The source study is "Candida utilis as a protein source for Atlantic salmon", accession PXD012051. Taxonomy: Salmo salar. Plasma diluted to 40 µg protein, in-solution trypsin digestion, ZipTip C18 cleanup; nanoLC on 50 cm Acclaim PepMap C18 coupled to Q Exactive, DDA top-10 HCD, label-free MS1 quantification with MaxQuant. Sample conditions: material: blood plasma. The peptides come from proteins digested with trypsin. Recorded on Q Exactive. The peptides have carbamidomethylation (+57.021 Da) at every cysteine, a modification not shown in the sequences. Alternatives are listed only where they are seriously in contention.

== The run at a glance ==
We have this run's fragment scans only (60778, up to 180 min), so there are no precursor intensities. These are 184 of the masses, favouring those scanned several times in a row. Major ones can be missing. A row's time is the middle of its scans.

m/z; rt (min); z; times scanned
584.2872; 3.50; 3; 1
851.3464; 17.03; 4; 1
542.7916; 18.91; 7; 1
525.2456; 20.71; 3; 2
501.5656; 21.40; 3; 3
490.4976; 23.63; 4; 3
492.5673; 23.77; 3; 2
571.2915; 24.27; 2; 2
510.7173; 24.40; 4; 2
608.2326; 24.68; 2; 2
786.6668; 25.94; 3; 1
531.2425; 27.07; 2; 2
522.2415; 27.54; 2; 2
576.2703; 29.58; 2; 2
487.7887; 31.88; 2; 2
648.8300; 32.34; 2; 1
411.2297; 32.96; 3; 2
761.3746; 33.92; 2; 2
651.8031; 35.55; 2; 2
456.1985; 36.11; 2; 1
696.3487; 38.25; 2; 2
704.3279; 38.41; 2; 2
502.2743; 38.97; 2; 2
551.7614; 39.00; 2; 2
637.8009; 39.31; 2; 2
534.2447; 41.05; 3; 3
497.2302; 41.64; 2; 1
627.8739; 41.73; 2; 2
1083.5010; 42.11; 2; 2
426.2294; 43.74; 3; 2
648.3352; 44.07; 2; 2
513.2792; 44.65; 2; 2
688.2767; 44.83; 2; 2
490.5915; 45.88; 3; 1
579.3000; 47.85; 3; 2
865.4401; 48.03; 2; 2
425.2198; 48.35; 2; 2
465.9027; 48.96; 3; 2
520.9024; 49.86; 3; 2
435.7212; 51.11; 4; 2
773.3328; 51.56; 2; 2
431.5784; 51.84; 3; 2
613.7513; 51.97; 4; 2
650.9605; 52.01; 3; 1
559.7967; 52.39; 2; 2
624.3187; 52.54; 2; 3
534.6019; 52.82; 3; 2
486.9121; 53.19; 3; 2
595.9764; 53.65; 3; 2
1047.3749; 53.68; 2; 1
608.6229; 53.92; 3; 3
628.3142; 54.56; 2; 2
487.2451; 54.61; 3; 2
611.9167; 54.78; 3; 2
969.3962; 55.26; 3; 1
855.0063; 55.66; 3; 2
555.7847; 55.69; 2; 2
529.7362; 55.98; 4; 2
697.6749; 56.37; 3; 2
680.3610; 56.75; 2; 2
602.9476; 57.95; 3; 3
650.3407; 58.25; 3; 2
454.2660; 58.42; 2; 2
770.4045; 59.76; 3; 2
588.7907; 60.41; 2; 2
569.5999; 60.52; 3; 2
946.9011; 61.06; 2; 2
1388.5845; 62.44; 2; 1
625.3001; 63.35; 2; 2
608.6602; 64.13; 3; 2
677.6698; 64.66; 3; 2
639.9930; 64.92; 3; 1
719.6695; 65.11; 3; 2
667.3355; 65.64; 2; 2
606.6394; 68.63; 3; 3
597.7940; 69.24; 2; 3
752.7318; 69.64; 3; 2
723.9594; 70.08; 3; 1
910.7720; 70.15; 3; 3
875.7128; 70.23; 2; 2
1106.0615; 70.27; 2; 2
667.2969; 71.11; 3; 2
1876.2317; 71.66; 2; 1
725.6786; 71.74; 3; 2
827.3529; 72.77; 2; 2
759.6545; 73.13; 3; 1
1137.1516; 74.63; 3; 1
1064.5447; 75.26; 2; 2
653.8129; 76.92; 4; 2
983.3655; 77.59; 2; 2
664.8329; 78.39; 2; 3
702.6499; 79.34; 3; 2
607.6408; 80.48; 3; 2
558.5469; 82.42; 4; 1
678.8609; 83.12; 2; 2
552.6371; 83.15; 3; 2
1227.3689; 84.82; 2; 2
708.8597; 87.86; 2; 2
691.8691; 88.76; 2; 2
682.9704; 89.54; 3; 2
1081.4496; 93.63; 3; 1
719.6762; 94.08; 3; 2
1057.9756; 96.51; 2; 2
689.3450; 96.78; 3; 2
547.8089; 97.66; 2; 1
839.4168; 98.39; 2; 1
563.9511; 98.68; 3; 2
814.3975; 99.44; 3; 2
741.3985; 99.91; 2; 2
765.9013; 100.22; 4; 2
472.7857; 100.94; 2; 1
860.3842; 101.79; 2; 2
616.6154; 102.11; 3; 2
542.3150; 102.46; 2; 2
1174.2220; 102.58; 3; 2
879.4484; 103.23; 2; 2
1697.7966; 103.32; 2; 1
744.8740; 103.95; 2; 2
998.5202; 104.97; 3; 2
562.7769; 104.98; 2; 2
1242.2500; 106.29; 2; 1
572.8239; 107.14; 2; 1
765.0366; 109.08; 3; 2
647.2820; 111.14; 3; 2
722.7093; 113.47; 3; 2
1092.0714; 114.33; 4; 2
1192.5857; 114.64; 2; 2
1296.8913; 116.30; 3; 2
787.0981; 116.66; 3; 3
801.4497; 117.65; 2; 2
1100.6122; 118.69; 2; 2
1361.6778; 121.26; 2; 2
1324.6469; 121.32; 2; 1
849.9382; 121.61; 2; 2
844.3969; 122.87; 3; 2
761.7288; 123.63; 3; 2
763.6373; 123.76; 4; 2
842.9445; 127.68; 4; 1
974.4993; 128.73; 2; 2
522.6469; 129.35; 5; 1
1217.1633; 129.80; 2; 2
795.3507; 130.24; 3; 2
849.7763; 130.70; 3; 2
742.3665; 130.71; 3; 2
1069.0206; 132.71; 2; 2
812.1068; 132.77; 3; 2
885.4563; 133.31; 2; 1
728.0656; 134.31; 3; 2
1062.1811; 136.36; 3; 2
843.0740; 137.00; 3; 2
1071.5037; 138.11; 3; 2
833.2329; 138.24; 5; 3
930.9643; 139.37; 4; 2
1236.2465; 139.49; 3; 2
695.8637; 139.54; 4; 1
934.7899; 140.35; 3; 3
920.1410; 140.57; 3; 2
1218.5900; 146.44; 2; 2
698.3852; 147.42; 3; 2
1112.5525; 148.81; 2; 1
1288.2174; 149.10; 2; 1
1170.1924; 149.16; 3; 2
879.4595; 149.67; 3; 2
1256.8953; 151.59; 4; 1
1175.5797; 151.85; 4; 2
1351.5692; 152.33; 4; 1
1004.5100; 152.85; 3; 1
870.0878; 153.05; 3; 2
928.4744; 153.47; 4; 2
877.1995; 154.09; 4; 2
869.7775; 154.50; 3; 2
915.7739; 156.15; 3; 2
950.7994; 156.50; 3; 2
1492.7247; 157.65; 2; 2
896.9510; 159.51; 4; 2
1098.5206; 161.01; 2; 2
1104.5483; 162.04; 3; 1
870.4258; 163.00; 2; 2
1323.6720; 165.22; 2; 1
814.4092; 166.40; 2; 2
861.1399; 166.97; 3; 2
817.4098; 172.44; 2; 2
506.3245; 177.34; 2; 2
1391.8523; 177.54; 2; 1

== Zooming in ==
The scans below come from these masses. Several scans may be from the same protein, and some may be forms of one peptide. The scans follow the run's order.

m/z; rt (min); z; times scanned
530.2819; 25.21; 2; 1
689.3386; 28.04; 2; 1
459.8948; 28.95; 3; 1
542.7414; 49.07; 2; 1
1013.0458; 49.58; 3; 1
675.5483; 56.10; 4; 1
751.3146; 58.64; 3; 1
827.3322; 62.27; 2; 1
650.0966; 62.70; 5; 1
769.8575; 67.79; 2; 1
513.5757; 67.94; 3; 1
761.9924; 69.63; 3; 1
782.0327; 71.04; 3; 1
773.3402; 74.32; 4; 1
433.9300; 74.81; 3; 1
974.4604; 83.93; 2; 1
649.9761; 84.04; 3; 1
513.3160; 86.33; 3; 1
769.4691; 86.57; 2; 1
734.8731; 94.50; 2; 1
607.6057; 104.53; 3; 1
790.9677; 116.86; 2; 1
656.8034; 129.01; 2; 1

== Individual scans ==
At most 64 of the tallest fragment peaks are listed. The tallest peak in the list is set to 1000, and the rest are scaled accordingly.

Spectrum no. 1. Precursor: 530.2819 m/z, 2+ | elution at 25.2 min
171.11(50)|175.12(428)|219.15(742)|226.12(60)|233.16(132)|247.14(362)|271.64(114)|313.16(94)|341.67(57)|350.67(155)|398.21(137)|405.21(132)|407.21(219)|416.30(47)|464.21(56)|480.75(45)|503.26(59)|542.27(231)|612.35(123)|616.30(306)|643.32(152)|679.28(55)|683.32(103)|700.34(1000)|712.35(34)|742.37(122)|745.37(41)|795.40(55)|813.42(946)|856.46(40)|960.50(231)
First choice: VFLGTHTER (high, 99%)
Protein: Plasminogen (plg, A0A1S3S8H0)
Peak identities: 175.12: y_1 | 405.21: y_3 | 542.27: y_4 | 271.64: y_4^2 | 643.32: y_5 | 700.34: y_6 | 350.67: y_6^2 | 813.42: y_7 | 407.21: y_7^2 | 960.50: y_8 | 480.75: y_8^2 | 247.14: b_2 | 313.16: y_5-18^2 | 341.67: y_6-18^2 | 398.21: y_7-18^2 | 219.15: a_2 | 171.11: internal LG

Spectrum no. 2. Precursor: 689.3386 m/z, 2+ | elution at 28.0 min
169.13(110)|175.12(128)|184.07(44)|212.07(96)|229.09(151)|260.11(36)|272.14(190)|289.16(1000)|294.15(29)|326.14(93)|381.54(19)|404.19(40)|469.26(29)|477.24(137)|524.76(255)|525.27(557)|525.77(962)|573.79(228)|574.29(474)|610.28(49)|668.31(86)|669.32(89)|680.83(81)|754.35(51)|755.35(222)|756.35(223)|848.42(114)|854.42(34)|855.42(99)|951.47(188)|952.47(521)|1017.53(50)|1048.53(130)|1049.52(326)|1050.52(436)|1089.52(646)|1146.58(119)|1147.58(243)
First choice: VCNRPAYLDNR (fairly high, 85%)
Protein: Plasminogen (LOC106571394, A0A1S3MAB2)
Peak identities: 175.12: y_1 | 289.16: y_2 | 404.19: y_3 | 848.42: y_7 | 260.11: b_2 | 1089.52: b_9 | 272.14: y_2-17 | 610.28: b_5-17 | 680.83: prec-17^2

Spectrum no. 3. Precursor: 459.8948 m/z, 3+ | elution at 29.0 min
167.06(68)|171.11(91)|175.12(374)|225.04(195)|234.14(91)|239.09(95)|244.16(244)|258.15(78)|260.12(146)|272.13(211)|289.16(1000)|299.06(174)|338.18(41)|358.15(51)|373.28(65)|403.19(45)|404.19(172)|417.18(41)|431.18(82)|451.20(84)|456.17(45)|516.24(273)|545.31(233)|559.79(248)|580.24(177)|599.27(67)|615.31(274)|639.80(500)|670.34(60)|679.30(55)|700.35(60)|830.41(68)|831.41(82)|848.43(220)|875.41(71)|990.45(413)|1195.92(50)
Same neutral mass as scan 2, at another charge. Recurring here: scan 2's y_1, y_2, y_3 and y_7.
First choice: VCNRPAYLDNR (fairly high, 85%)
Protein: Plasminogen (LOC106571394, A0A1S3MAB2)
Peak identities: 175.12: y_1 | 289.16: y_2 | 404.19: y_3 | 848.43: y_7 | 559.79: y_9^2 | 639.80: y_10^2 | 272.13: y_2-17 | 830.41: y_7-18 | 431.18: internal CNR

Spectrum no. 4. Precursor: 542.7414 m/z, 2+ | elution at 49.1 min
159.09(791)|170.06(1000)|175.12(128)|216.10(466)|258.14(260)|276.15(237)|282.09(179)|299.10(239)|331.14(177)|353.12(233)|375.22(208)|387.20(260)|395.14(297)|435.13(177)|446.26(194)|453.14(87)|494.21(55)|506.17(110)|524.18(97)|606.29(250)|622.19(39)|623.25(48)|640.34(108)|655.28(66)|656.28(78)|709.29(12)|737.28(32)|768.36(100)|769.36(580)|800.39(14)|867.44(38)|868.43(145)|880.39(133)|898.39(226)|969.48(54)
First choice: WEYCAVEK (high, 99%)
Protein: Plasminogen (plg, A0A1S3S8H0)
Peak identities: 276.15: y_2 | 375.22: y_3 | 446.26: y_4 | 606.29: y_5 | 769.36: y_6 | 898.39: y_7 | 258.14: y_2-18 | 880.39: y_7-18 | 331.14: internal CAV | 395.14: internal YCA | 435.13: internal EYC-18 | 453.14: internal EYC | 524.18: internal EYCA | 159.09: Imm-W

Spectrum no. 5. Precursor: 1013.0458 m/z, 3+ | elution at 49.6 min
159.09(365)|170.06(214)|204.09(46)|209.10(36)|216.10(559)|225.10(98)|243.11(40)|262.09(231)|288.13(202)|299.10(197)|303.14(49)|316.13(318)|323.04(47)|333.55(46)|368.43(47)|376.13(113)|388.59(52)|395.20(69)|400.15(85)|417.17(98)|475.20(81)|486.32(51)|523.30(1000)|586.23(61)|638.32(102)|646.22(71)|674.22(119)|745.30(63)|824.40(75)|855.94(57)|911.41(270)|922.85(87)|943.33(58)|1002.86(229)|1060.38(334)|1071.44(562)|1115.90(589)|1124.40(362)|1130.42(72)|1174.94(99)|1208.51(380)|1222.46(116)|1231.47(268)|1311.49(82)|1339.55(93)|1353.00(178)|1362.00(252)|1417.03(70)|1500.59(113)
First choice: WETCNVQDCSEECMHCSGEDYRGK (high, 99%)
Protein: Plasminogen (plg, A0A1S3S8H0)
Peak identities: 523.30: y_4 | 638.32: y_5 | 911.41: y_8 | 1071.44: y_9 | 1208.51: y_10 | 1339.55: y_11 | 922.85: y_15^2 | 1002.86: y_16^2 | 1060.38: y_17^2 | 1124.40: y_18^2 | 316.13: b_2 | 417.17: b_3 | 1115.90: y_18-17^2 | 1222.46: y_20-17^2 | 1353.00: y_22-17^2 | 1417.03: y_23-18^2 | 674.22: b_5-17 | 288.13: a_2 | 262.09: internal TC | 376.13: internal TCN | 475.20: internal TCNV | 159.09: Imm-W

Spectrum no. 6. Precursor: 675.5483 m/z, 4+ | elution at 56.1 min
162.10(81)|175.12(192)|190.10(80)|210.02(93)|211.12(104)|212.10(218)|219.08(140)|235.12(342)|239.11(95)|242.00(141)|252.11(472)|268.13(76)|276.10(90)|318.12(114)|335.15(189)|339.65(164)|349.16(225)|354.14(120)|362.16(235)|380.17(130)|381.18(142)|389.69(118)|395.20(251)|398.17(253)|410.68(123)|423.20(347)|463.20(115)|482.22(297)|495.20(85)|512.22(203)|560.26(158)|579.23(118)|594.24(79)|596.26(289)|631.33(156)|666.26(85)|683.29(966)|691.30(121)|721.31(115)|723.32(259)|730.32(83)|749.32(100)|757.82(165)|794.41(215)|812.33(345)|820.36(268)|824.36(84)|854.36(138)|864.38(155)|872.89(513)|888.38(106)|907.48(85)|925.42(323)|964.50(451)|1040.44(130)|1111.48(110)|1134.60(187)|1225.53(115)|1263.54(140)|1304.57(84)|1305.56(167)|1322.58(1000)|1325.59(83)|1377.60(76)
First choice: YPHNPNMTPSTHPNADLESNFCR (high, 99%)
Protein: Plasminogen (plg, A0A1S3S8H0)
Peak identities: 175.12: y_1 | 335.15: y_2 | 482.22: y_3 | 596.26: y_4 | 683.29: y_5 | 812.33: y_6 | 925.42: y_7 | 1040.44: y_8 | 1111.48: y_9 | 1225.53: y_10 | 1322.58: y_11 | 730.32: y_12^2 | 824.36: y_14^2 | 872.89: y_15^2 | 512.22: b_4 | 723.32: b_6 | 362.16: b_6^2 | 854.36: b_7 | 1377.60: b_12 | 318.12: y_2-17 | 579.23: y_4-17 | 666.26: y_5-17 | 1304.57: y_11-18 | 721.31: y_12-18^2 | 864.38: y_15-17^2 | 380.17: b_3-18 | 495.20: b_4-17 | 211.12: internal TH-28 | 212.10: internal NP | 235.12: internal PH | 239.11: internal TH | 252.11: internal HN | 349.16: internal PHN | 398.17: internal PNAD | 423.20: internal PSTH | 463.20: internal HNPN | 560.26: internal PHNPN | 691.30: internal PHNPNM

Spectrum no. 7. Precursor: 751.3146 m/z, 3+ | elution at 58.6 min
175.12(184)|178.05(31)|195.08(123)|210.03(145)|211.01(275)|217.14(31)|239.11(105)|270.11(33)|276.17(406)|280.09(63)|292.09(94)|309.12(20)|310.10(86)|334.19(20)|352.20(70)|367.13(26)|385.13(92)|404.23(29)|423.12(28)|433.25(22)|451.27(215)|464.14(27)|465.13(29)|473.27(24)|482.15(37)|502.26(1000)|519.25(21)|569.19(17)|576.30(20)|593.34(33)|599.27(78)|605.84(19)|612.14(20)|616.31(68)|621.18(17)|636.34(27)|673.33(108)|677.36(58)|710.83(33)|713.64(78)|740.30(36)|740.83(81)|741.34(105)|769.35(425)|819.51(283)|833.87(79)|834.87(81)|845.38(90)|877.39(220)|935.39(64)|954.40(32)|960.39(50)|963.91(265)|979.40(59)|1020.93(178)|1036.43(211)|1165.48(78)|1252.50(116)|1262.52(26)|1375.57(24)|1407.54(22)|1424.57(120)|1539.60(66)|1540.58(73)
First choice: NPDGDSEGPWCYTRDPETR (high, 99%)
Protein: Plasminogen (plg, A0A1S3S8H0)
Peak identities: 175.12: y_1 | 276.17: y_2 | 502.26: y_4 | 519.25: y_8^2 | 599.27: y_9^2 | 740.83: y_11^2 | 769.35: y_12^2 | 833.87: y_13^2 | 877.39: y_14^2 | 1020.93: y_17^2 | 954.40: y_16-18^2 | 195.08: b_2-17 | 309.12: b_3-18 | 310.10: b_3-17 | 367.13: b_4-17 | 482.15: b_5-17 | 569.19: b_6-17 | 270.11: internal PDG | 385.13: internal PDGD | 741.34: y_11^2 isotope

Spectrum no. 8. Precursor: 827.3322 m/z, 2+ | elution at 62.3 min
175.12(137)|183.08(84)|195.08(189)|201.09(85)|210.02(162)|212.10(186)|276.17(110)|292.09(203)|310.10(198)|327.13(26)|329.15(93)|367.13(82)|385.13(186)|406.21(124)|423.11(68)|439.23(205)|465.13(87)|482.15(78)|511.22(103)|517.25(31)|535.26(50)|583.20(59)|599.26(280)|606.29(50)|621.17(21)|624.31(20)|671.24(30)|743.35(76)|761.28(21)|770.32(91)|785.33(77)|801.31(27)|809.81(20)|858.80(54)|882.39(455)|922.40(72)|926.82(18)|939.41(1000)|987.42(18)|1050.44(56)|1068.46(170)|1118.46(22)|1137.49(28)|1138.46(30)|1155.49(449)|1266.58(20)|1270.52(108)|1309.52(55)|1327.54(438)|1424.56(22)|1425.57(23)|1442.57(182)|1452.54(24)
First choice: NPDGDSEGPWCYTR (high, 99%)
Protein: Plasminogen (plg, A0A1S3S8H0)
Peak identities: 175.12: y_1 | 276.17: y_2 | 439.23: y_3 | 599.26: y_4 | 785.33: y_5 | 882.39: y_6 | 939.41: y_7 | 1068.46: y_8 | 1155.49: y_9 | 1270.52: y_10 | 1327.54: y_11 | 1442.57: y_12 | 770.32: y_13^2 | 212.10: b_2 | 327.13: b_3 | 922.40: y_7-17 | 1050.44: y_8-18 | 1137.49: y_9-18 | 1138.46: y_9-17 | 1309.52: y_11-18 | 1424.56: y_12-18 | 195.08: b_2-17 | 310.10: b_3-17 | 367.13: b_4-17 | 482.15: b_5-17 | 385.13: internal PDGD | 1425.57: y_12-18 isotope

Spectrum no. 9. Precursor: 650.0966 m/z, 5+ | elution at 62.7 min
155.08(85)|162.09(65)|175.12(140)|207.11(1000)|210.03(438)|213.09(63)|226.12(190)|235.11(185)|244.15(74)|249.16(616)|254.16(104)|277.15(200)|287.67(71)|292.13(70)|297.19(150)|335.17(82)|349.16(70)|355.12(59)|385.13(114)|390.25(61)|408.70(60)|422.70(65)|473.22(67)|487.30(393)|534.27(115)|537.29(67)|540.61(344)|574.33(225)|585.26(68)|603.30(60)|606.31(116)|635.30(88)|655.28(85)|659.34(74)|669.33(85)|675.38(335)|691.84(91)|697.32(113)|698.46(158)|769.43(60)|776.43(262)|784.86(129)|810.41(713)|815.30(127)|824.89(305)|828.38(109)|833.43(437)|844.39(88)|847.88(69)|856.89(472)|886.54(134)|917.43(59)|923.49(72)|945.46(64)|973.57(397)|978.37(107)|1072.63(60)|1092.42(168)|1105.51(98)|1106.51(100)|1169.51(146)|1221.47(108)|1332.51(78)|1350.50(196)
First choice: YLEEDYCRNPDGDPRPWCFTTSPSKR (low, 60%) / YLEENYCRNPDGDPRPWCFTTSPSKR as its M+1 isotope (very low, 30%)
Another sequence also explains some of the peaks.
Protein: Plasminogen (plg, A0A1S3S8H0), if the peptide is right
Peak identities under the best match: 175.12: y_1 | 390.25: y_3 | 487.30: y_4 | 244.15: y_4^2 | 574.33: y_5 | 287.67: y_5^2 | 675.38: y_6 | 776.43: y_7 | 923.49: y_8 | 810.41: y_13^2 | 540.61: y_13^3 | 277.15: b_2 | 249.16: a_2 | 385.13: internal PDGD | 537.29: internal PRPW | 697.32: internal PRPWC | 844.39: internal PRPWCF

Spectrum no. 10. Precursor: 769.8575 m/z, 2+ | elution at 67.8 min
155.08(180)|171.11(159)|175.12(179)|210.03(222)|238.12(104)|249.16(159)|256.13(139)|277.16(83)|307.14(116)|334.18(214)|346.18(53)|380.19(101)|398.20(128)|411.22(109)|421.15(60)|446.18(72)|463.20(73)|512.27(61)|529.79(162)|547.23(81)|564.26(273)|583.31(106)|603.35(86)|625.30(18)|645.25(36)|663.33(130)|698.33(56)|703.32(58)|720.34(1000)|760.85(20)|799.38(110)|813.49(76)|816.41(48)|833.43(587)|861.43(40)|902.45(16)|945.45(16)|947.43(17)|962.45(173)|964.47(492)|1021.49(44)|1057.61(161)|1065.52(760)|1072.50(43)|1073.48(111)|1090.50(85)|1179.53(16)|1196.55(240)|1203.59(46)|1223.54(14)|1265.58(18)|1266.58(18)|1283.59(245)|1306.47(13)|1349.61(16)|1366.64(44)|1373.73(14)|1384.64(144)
First choice: GPTSMTMLGVTCQR (high, 99%)
Protein: Plasminogen (plg, A0A1S3S8H0)
Peak identities: 175.12: y_1 | 463.20: y_3 | 564.26: y_4 | 663.33: y_5 | 720.34: y_6 | 833.43: y_7 | 964.47: y_8 | 1065.52: y_9 | 1196.55: y_10 | 1283.59: y_11 | 1384.64: y_12 | 155.08: b_2 | 256.13: b_3 | 446.18: y_3-17 | 547.23: y_4-17 | 703.32: y_6-17 | 816.41: y_7-17 | 1179.53: y_10-17 | 1265.58: y_11-18 | 1366.64: y_12-18 | 238.12: b_3-18 | 760.85: prec-18^2 | 171.11: internal LG | 1266.58: y_11-18 isotope

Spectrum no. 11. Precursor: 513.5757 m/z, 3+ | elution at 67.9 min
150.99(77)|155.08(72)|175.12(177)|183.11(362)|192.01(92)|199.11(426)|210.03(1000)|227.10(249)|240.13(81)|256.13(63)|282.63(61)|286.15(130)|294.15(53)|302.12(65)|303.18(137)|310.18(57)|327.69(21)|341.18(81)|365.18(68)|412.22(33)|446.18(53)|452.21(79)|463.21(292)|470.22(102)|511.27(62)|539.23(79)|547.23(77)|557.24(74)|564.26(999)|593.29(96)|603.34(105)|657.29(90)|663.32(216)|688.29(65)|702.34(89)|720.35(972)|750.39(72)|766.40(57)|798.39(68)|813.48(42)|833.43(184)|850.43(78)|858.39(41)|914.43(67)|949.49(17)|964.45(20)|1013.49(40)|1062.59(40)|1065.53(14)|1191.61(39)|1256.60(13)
The same neutral mass as scan 10, in a different charge state and at about the same time. The peaks in common include that scan's b_3, y_1, y_3, y_4, y_5, y_6, y_7 and y_9.
First choice: GPTSMTMLGVTCQR (high, 99%)
Protein: Plasminogen (plg, A0A1S3S8H0)
Peak identities: 175.12: y_1 | 303.18: y_2 | 463.21: y_3 | 564.26: y_4 | 282.63: y_4^2 | 663.32: y_5 | 720.35: y_6 | 833.43: y_7 | 1065.53: y_9 | 155.08: b_2 | 256.13: b_3 | 286.15: y_2-17 | 446.18: y_3-17 | 547.23: y_4-17 | 702.34: y_6-18 | 557.24: b_6-18 | 858.39: b_9-18 | 199.11: internal PT

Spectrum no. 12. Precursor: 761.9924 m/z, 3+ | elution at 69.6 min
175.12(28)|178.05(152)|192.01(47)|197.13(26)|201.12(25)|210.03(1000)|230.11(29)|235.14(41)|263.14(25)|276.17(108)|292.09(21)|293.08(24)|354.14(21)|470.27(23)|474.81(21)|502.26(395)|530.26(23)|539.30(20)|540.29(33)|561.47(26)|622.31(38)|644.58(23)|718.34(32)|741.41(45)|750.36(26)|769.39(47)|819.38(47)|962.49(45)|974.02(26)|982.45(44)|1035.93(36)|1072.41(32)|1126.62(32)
First choice: NPDNERMPWCYTTDPETR as its M+2 isotope (fairly high, 85%)
Protein: Plasminogen (plg, A0A1S3S8H0)
Peak identities: 175.12: y_1 | 276.17: y_2 | 502.26: y_4 | 718.34: y_6 | 819.38: y_7 | 982.45: y_8 | 1035.93: y_16^2

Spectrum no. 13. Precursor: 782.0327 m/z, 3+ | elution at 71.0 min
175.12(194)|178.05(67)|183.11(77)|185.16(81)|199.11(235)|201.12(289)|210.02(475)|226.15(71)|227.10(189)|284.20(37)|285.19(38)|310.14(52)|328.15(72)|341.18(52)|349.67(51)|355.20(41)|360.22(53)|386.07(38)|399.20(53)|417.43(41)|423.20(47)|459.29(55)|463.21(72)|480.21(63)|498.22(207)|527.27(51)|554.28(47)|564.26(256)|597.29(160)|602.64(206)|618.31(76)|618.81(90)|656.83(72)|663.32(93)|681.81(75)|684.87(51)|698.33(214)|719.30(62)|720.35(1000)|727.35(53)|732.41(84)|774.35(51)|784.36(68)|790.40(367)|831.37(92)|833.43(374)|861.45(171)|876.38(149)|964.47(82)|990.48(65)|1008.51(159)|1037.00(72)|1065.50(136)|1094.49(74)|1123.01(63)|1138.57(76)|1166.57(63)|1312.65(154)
Relative to scan 11, this peptide measures about 805.37 Da heavier. Recurring here: scan 11's y_1, y_3, y_4, y_5, y_6 and y_7.
First choice: VGN[Deamidated]GGTYRGPTSMTMLGVTCQR (fairly high, 90%)
Protein: Plasminogen (plg, A0A1S3S8H0)
Peak identities: 175.12: y_1 | 463.21: y_3 | 564.26: y_4 | 663.32: y_5 | 720.35: y_6 | 833.43: y_7 | 964.47: y_8 | 1065.50: y_9 | 1037.00: y_19^2 | 1094.49: y_20^2 | 1123.01: y_21^2 | 423.20: b_9-18^2 | 681.81: b_14-18^2

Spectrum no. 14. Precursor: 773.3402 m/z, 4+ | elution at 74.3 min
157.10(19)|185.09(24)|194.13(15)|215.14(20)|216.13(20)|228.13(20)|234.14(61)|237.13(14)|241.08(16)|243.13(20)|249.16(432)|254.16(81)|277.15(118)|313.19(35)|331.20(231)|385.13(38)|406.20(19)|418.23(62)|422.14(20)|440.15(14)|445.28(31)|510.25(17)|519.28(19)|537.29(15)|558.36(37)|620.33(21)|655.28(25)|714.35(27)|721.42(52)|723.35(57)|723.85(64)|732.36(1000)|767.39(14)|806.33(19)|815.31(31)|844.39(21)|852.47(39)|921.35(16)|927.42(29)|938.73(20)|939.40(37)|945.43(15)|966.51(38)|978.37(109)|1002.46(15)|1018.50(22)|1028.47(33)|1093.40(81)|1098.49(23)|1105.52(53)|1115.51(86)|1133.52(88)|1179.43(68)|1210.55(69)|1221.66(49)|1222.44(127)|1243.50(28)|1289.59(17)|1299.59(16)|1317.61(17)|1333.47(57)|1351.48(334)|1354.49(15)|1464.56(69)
First choice: YLEEDYCRNPDGDPRPWCFTTSPSK (high, 99%)
Protein: Plasminogen (plg, A0A1S3S8H0)
Peak identities: 234.14: y_2 | 331.20: y_3 | 418.23: y_4 | 519.28: y_5 | 620.33: y_6 | 767.39: y_7 | 927.42: y_8 | 1210.55: y_10 | 732.36: y_12^2 | 938.73: y_23^3 | 277.15: b_2 | 406.20: b_3 | 1243.50: b_9 | 216.13: y_2-18 | 313.19: y_3-18 | 157.10: y_3-18^2 | 723.35: y_12-18^2 | 249.16: a_2 | 185.09: internal SP | 215.14: internal LE-28 | 243.13: internal LE | 254.16: internal PR | 385.13: internal PDGD | 537.29: internal PRPW | 844.39: internal PRPWCF | 723.85: y_12-18^2 isotope

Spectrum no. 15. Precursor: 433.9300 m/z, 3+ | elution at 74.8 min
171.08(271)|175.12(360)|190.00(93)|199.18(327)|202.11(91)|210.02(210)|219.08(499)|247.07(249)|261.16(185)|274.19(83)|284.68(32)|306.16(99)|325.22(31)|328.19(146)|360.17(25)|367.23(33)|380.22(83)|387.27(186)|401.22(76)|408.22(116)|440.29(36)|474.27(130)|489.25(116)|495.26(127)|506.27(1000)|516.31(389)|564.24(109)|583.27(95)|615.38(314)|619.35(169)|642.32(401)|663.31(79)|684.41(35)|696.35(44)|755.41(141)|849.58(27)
First choice: unknown

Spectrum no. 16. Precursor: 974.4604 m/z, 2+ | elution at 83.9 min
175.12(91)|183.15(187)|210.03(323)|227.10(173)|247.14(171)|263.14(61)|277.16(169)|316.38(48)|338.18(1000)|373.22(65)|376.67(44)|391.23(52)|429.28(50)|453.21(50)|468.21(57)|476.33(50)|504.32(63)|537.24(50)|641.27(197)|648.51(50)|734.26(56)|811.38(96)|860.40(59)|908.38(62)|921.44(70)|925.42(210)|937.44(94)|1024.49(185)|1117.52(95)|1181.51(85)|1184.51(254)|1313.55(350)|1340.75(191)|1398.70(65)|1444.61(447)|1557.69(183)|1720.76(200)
First choice: KVYLMECVNGIGMDYR (high, 99%)
Protein: Plasminogen (plg, A0A1S3S8H0)
Peak identities: 175.12: y_1 | 338.18: y_2 | 453.21: y_3 | 641.27: y_5 | 811.38: y_7 | 925.42: y_8 | 1024.49: y_9 | 1184.51: y_10 | 1313.55: y_11 | 1444.61: y_12 | 1557.69: y_13 | 1720.76: y_14 | 391.23: b_3 | 504.32: b_4 | 908.38: y_8-17 | 373.22: b_3-18 | 476.33: a_4 | 263.14: internal VY | 277.16: internal YL | 537.24: internal YLME

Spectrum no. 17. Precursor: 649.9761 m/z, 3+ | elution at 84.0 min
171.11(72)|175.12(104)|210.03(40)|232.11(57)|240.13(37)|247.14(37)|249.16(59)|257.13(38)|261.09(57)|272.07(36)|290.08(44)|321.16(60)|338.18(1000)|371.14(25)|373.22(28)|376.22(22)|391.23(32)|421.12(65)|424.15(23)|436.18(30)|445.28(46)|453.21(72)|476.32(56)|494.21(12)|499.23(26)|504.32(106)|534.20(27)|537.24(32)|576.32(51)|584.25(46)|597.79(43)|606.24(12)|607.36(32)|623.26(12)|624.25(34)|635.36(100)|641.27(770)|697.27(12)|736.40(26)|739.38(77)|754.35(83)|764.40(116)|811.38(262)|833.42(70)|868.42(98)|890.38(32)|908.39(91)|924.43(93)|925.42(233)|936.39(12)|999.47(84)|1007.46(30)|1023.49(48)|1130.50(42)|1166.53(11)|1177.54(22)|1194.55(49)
Same neutral mass as scan 16, in a different charge state and at about the same time. The peaks in common include scan 16's b_3, b_4, y_1, y_2, y_3, y_5, y_7 and y_8.
First choice: KVYLMECVNGIGMDYR (high, 99%)
Protein: Plasminogen (plg, A0A1S3S8H0)
Peak identities: 175.12: y_1 | 338.18: y_2 | 453.21: y_3 | 584.25: y_4 | 641.27: y_5 | 754.35: y_6 | 811.38: y_7 | 925.42: y_8 | 391.23: b_3 | 504.32: b_4 | 635.36: b_5 | 764.40: b_6 | 924.43: b_7 | 1023.49: b_8 | 597.79: b_10^2 | 321.16: y_2-17 | 436.18: y_3-17 | 623.26: y_5-18 | 624.25: y_5-17 | 908.39: y_8-17 | 1007.46: y_9-17 | 373.22: b_3-18 | 1177.54: b_10-17 | 476.32: a_4 | 607.36: a_5 | 736.40: a_6 | 171.11: internal GI | 261.09: internal ME | 272.07: internal EC-18 | 290.08: internal EC | 376.22: internal VYL | 421.12: internal MEC | 534.20: internal LMEC | 537.24: internal YLME

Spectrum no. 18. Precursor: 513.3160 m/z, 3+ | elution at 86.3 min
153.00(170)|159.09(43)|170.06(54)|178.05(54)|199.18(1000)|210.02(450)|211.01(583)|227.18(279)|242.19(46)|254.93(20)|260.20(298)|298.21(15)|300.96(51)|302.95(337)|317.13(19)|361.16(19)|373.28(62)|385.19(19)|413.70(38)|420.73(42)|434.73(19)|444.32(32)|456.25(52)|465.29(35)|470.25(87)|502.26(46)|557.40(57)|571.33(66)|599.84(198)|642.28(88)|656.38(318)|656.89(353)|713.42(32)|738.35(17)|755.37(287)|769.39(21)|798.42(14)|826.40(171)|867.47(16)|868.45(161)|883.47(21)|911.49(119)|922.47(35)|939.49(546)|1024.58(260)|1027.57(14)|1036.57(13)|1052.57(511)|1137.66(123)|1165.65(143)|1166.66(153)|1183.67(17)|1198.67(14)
First choice: LILGPDRTDIALLK (high, 99%)
Protein: Plasminogen (plg, A0A1S3S8H0)
Peak identities: 260.20: y_2 | 373.28: y_3 | 444.32: y_4 | 557.40: y_5 | 465.29: y_8^2 | 571.33: y_10^2 | 1198.67: y_11 | 599.84: y_11^2 | 656.38: y_12^2 | 227.18: b_2 | 1165.65: b_11 | 242.19: y_2-18 | 1027.57: y_9-17 | 199.18: a_2 | 1137.66: a_11 | 298.21: internal IAL | 656.89: y_12^2 isotope | 1166.66: b_11 isotope

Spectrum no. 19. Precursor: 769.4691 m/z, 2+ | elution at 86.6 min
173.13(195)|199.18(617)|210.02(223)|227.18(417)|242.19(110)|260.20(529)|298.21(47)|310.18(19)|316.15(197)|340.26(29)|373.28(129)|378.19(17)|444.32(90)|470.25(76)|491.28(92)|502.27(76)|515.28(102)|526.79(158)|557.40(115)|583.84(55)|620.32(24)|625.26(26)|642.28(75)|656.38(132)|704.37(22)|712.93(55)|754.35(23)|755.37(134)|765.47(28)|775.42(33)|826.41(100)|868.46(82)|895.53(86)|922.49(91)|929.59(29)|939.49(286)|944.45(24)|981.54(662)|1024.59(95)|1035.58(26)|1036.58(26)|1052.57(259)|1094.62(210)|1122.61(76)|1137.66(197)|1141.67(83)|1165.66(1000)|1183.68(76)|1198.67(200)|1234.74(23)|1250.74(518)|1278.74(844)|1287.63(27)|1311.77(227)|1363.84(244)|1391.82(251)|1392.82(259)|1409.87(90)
Same neutral mass as scan 18, in a different charge state and at about the same time. Recurring here: scan 18's b_2, b_11, y_2, y_3, y_4, y_5, y_11 and y_12^2.
First choice: LILGPDRTDIALLK (high, 99%)
Protein: Plasminogen (plg, A0A1S3S8H0)
Peak identities: 260.20: y_2 | 373.28: y_3 | 444.32: y_4 | 557.40: y_5 | 929.59: y_8 | 1141.67: y_10 | 1198.67: y_11 | 1311.77: y_12 | 656.38: y_12^2 | 712.93: y_13^2 | 227.18: b_2 | 340.26: b_3 | 765.47: b_7 | 981.54: b_9 | 491.28: b_9^2 | 1094.62: b_10 | 1165.66: b_11 | 1278.74: b_12 | 1391.82: b_13 | 242.19: y_2-18 | 199.18: a_2 | 1137.66: a_11 | 1250.74: a_12 | 1363.84: a_13 | 298.21: internal IAL | 1392.82: b_13 isotope

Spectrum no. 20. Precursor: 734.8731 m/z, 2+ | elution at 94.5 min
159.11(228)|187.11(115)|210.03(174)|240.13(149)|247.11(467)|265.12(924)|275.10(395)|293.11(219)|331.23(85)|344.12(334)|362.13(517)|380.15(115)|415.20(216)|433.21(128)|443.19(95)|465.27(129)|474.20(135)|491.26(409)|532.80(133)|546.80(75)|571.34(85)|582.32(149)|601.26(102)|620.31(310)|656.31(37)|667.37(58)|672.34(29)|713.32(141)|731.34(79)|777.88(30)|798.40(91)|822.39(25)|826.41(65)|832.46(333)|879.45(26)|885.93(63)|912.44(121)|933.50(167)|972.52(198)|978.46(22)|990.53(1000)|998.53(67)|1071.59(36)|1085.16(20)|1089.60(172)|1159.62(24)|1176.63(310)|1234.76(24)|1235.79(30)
First choice: EYSVGTVLECAIK (high, 99%)
Protein: Plasminogen (plg, A0A1S3S8H0)
Peak identities: 331.23: y_3 | 491.26: y_4 | 620.31: y_5 | 832.46: y_7 | 933.50: y_8 | 990.53: y_9 | 1089.60: y_10 | 1176.63: y_11 | 293.11: b_2 | 380.15: b_3 | 972.52: y_9-18 | 1071.59: y_10-18 | 275.10: b_2-18 | 362.13: b_3-18 | 265.12: a_2 | 159.11: internal SV-28 | 187.11: internal SV | 474.20: internal LECA

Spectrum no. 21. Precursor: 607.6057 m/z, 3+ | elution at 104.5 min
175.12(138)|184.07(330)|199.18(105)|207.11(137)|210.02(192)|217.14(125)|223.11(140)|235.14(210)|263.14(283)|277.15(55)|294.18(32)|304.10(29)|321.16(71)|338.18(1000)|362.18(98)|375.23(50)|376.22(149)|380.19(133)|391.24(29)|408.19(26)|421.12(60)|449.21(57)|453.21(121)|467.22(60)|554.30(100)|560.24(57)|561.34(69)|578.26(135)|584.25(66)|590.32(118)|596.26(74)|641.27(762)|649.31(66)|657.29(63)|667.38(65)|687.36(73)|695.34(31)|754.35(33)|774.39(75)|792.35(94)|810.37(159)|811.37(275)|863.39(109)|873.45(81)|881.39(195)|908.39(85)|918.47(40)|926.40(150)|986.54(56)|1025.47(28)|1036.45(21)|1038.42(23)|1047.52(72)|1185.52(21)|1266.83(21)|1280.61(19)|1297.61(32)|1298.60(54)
Relative to scan 16, the neutral mass is about 127.11 Da lighter. The peaks in common include that scan's y_1, y_2, y_3, y_5 and y_7.
First choice: VYLMECVN[Deamidated]GIGMDYR (high, 99%)
Protein: Plasminogen (plg, A0A1S3S8H0)
Peak identities: 175.12: y_1 | 338.18: y_2 | 453.21: y_3 | 584.25: y_4 | 641.27: y_5 | 754.35: y_6 | 811.37: y_7 | 926.40: y_8 | 1025.47: y_9 | 1185.52: y_10 | 263.14: b_2 | 376.22: b_3 | 321.16: y_2-17 | 908.39: y_8-18 | 235.14: a_2 | 277.15: internal YL | 304.10: internal GMD | 408.19: internal YLM | 421.12: internal MEC

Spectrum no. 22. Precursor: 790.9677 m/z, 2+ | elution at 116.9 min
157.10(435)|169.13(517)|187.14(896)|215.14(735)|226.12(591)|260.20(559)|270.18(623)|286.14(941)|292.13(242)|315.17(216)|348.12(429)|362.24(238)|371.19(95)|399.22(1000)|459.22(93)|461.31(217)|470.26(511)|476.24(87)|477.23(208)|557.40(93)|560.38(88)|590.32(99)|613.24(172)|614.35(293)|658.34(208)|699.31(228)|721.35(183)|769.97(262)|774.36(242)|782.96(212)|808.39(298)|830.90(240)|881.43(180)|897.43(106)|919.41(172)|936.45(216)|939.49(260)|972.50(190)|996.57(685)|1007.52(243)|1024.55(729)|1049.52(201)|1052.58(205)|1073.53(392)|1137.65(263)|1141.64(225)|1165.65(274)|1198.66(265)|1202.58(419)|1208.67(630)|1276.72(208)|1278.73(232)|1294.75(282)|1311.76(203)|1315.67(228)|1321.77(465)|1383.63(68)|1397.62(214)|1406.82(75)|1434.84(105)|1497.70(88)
Relative to scan 18, this peptide measures about 42.99 Da heavier. The peaks in common include scan 18's y_2, y_5 and y_11. Moved by the same mass: that scan's b_11 to 1208.67.
First choice: [Carbamyl]-LILGPDRTDIALLK (medium, 80%)
Protein: Plasminogen (plg, A0A1S3S8H0), if the peptide is right
Peak identities: 260.20: y_2 | 557.40: y_5 | 1141.64: y_10 | 1198.66: y_11 | 1311.76: y_12 | 157.10: b_1 | 270.18: b_2 | 1024.55: b_9 | 1137.65: b_10 | 1208.67: b_11 | 1321.77: b_12 | 1434.84: b_13 | 1294.75: y_12-17 | 1406.82: y_13-18 | 1007.52: b_9-17

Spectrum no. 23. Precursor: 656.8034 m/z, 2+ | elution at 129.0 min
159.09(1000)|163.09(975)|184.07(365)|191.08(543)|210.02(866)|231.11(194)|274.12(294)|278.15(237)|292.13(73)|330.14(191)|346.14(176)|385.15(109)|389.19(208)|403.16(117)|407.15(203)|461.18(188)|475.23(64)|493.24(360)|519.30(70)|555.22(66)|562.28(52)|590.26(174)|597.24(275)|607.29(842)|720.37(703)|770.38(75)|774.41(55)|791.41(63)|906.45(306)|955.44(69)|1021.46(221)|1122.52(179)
First choice: [Carbamyl]-FTDWINSQMK (fairly high, 90%)
Protein: Plasminogen (plg, A0A1S3S8H0)
Peak identities: 278.15: y_2 | 493.24: y_4 | 607.29: y_5 | 720.37: y_6 | 906.45: y_7 | 1021.46: y_8 | 1122.52: y_9 | 191.08: b_1 | 292.13: b_2 | 407.15: b_3 | 389.19: y_3-17 | 475.23: y_4-18 | 590.26: y_5-17 | 274.12: b_2-18 | 163.09: a_1 | 330.14: internal NSQ | 385.15: internal TDW-18 | 403.16: internal TDW | 461.18: internal NSQM | 159.09: Imm-W

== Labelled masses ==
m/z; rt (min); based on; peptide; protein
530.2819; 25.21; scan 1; VFLGTHTER; plg
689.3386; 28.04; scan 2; VCNRPAYLDNR; Plasminogen (A0A1S3MAB2)
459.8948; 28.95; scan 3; VCNRPAYLDNR; Plasminogen (A0A1S3MAB2)
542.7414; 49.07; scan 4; WEYCAVEK; plg
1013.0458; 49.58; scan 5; WETCNVQDCSEECMHCSGEDYRGK; plg
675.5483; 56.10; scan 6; YPHNPNMTPSTHPNADLESNFCR; plg
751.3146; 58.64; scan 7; NPDGDSEGPWCYTRDPETR; plg
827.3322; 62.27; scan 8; NPDGDSEGPWCYTR; plg
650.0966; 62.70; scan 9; YLEEDYCRNPDGDPRPWCFTTSPSKR (uncertain); plg, if the peptide is right
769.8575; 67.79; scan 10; GPTSMTMLGVTCQR; plg
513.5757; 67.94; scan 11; GPTSMTMLGVTCQR; plg
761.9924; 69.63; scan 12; NPDNERMPWCYTTDPETR as its M+2 isotope; plg
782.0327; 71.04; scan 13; VGN[Deamidated]GGTYRGPTSMTMLGVTCQR; plg
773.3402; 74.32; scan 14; YLEEDYCRNPDGDPRPWCFTTSPSK; plg
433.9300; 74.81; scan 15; unknown; -
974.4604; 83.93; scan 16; KVYLMECVNGIGMDYR; plg
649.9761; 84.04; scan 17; KVYLMECVNGIGMDYR; plg
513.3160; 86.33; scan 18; LILGPDRTDIALLK; plg
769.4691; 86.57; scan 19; LILGPDRTDIALLK; plg
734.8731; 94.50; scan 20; EYSVGTVLECAIK; plg
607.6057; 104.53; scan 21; VYLMECVN[Deamidated]GIGMDYR; plg
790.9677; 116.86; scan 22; [Carbamyl]-LILGPDRTDIALLK (uncertain); plg, if the peptide is right
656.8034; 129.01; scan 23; [Carbamyl]-FTDWINSQMK; plg

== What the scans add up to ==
- Scans 1, 4, 5, 6, 7, 8, 10, 11, 12, 13, 14, 16, 17, 18, 19, 20, 21 and 23: 15 peptides of Plasminogen (plg, A0A1S3S8H0). These scans cover residues 39-51, 96-111, 130-195, 227-251, 325-342, 438-445, 479-500, 629-637, 651-664 and 793-802 of its 805 residues. Scans 9 and 22 may belong here too.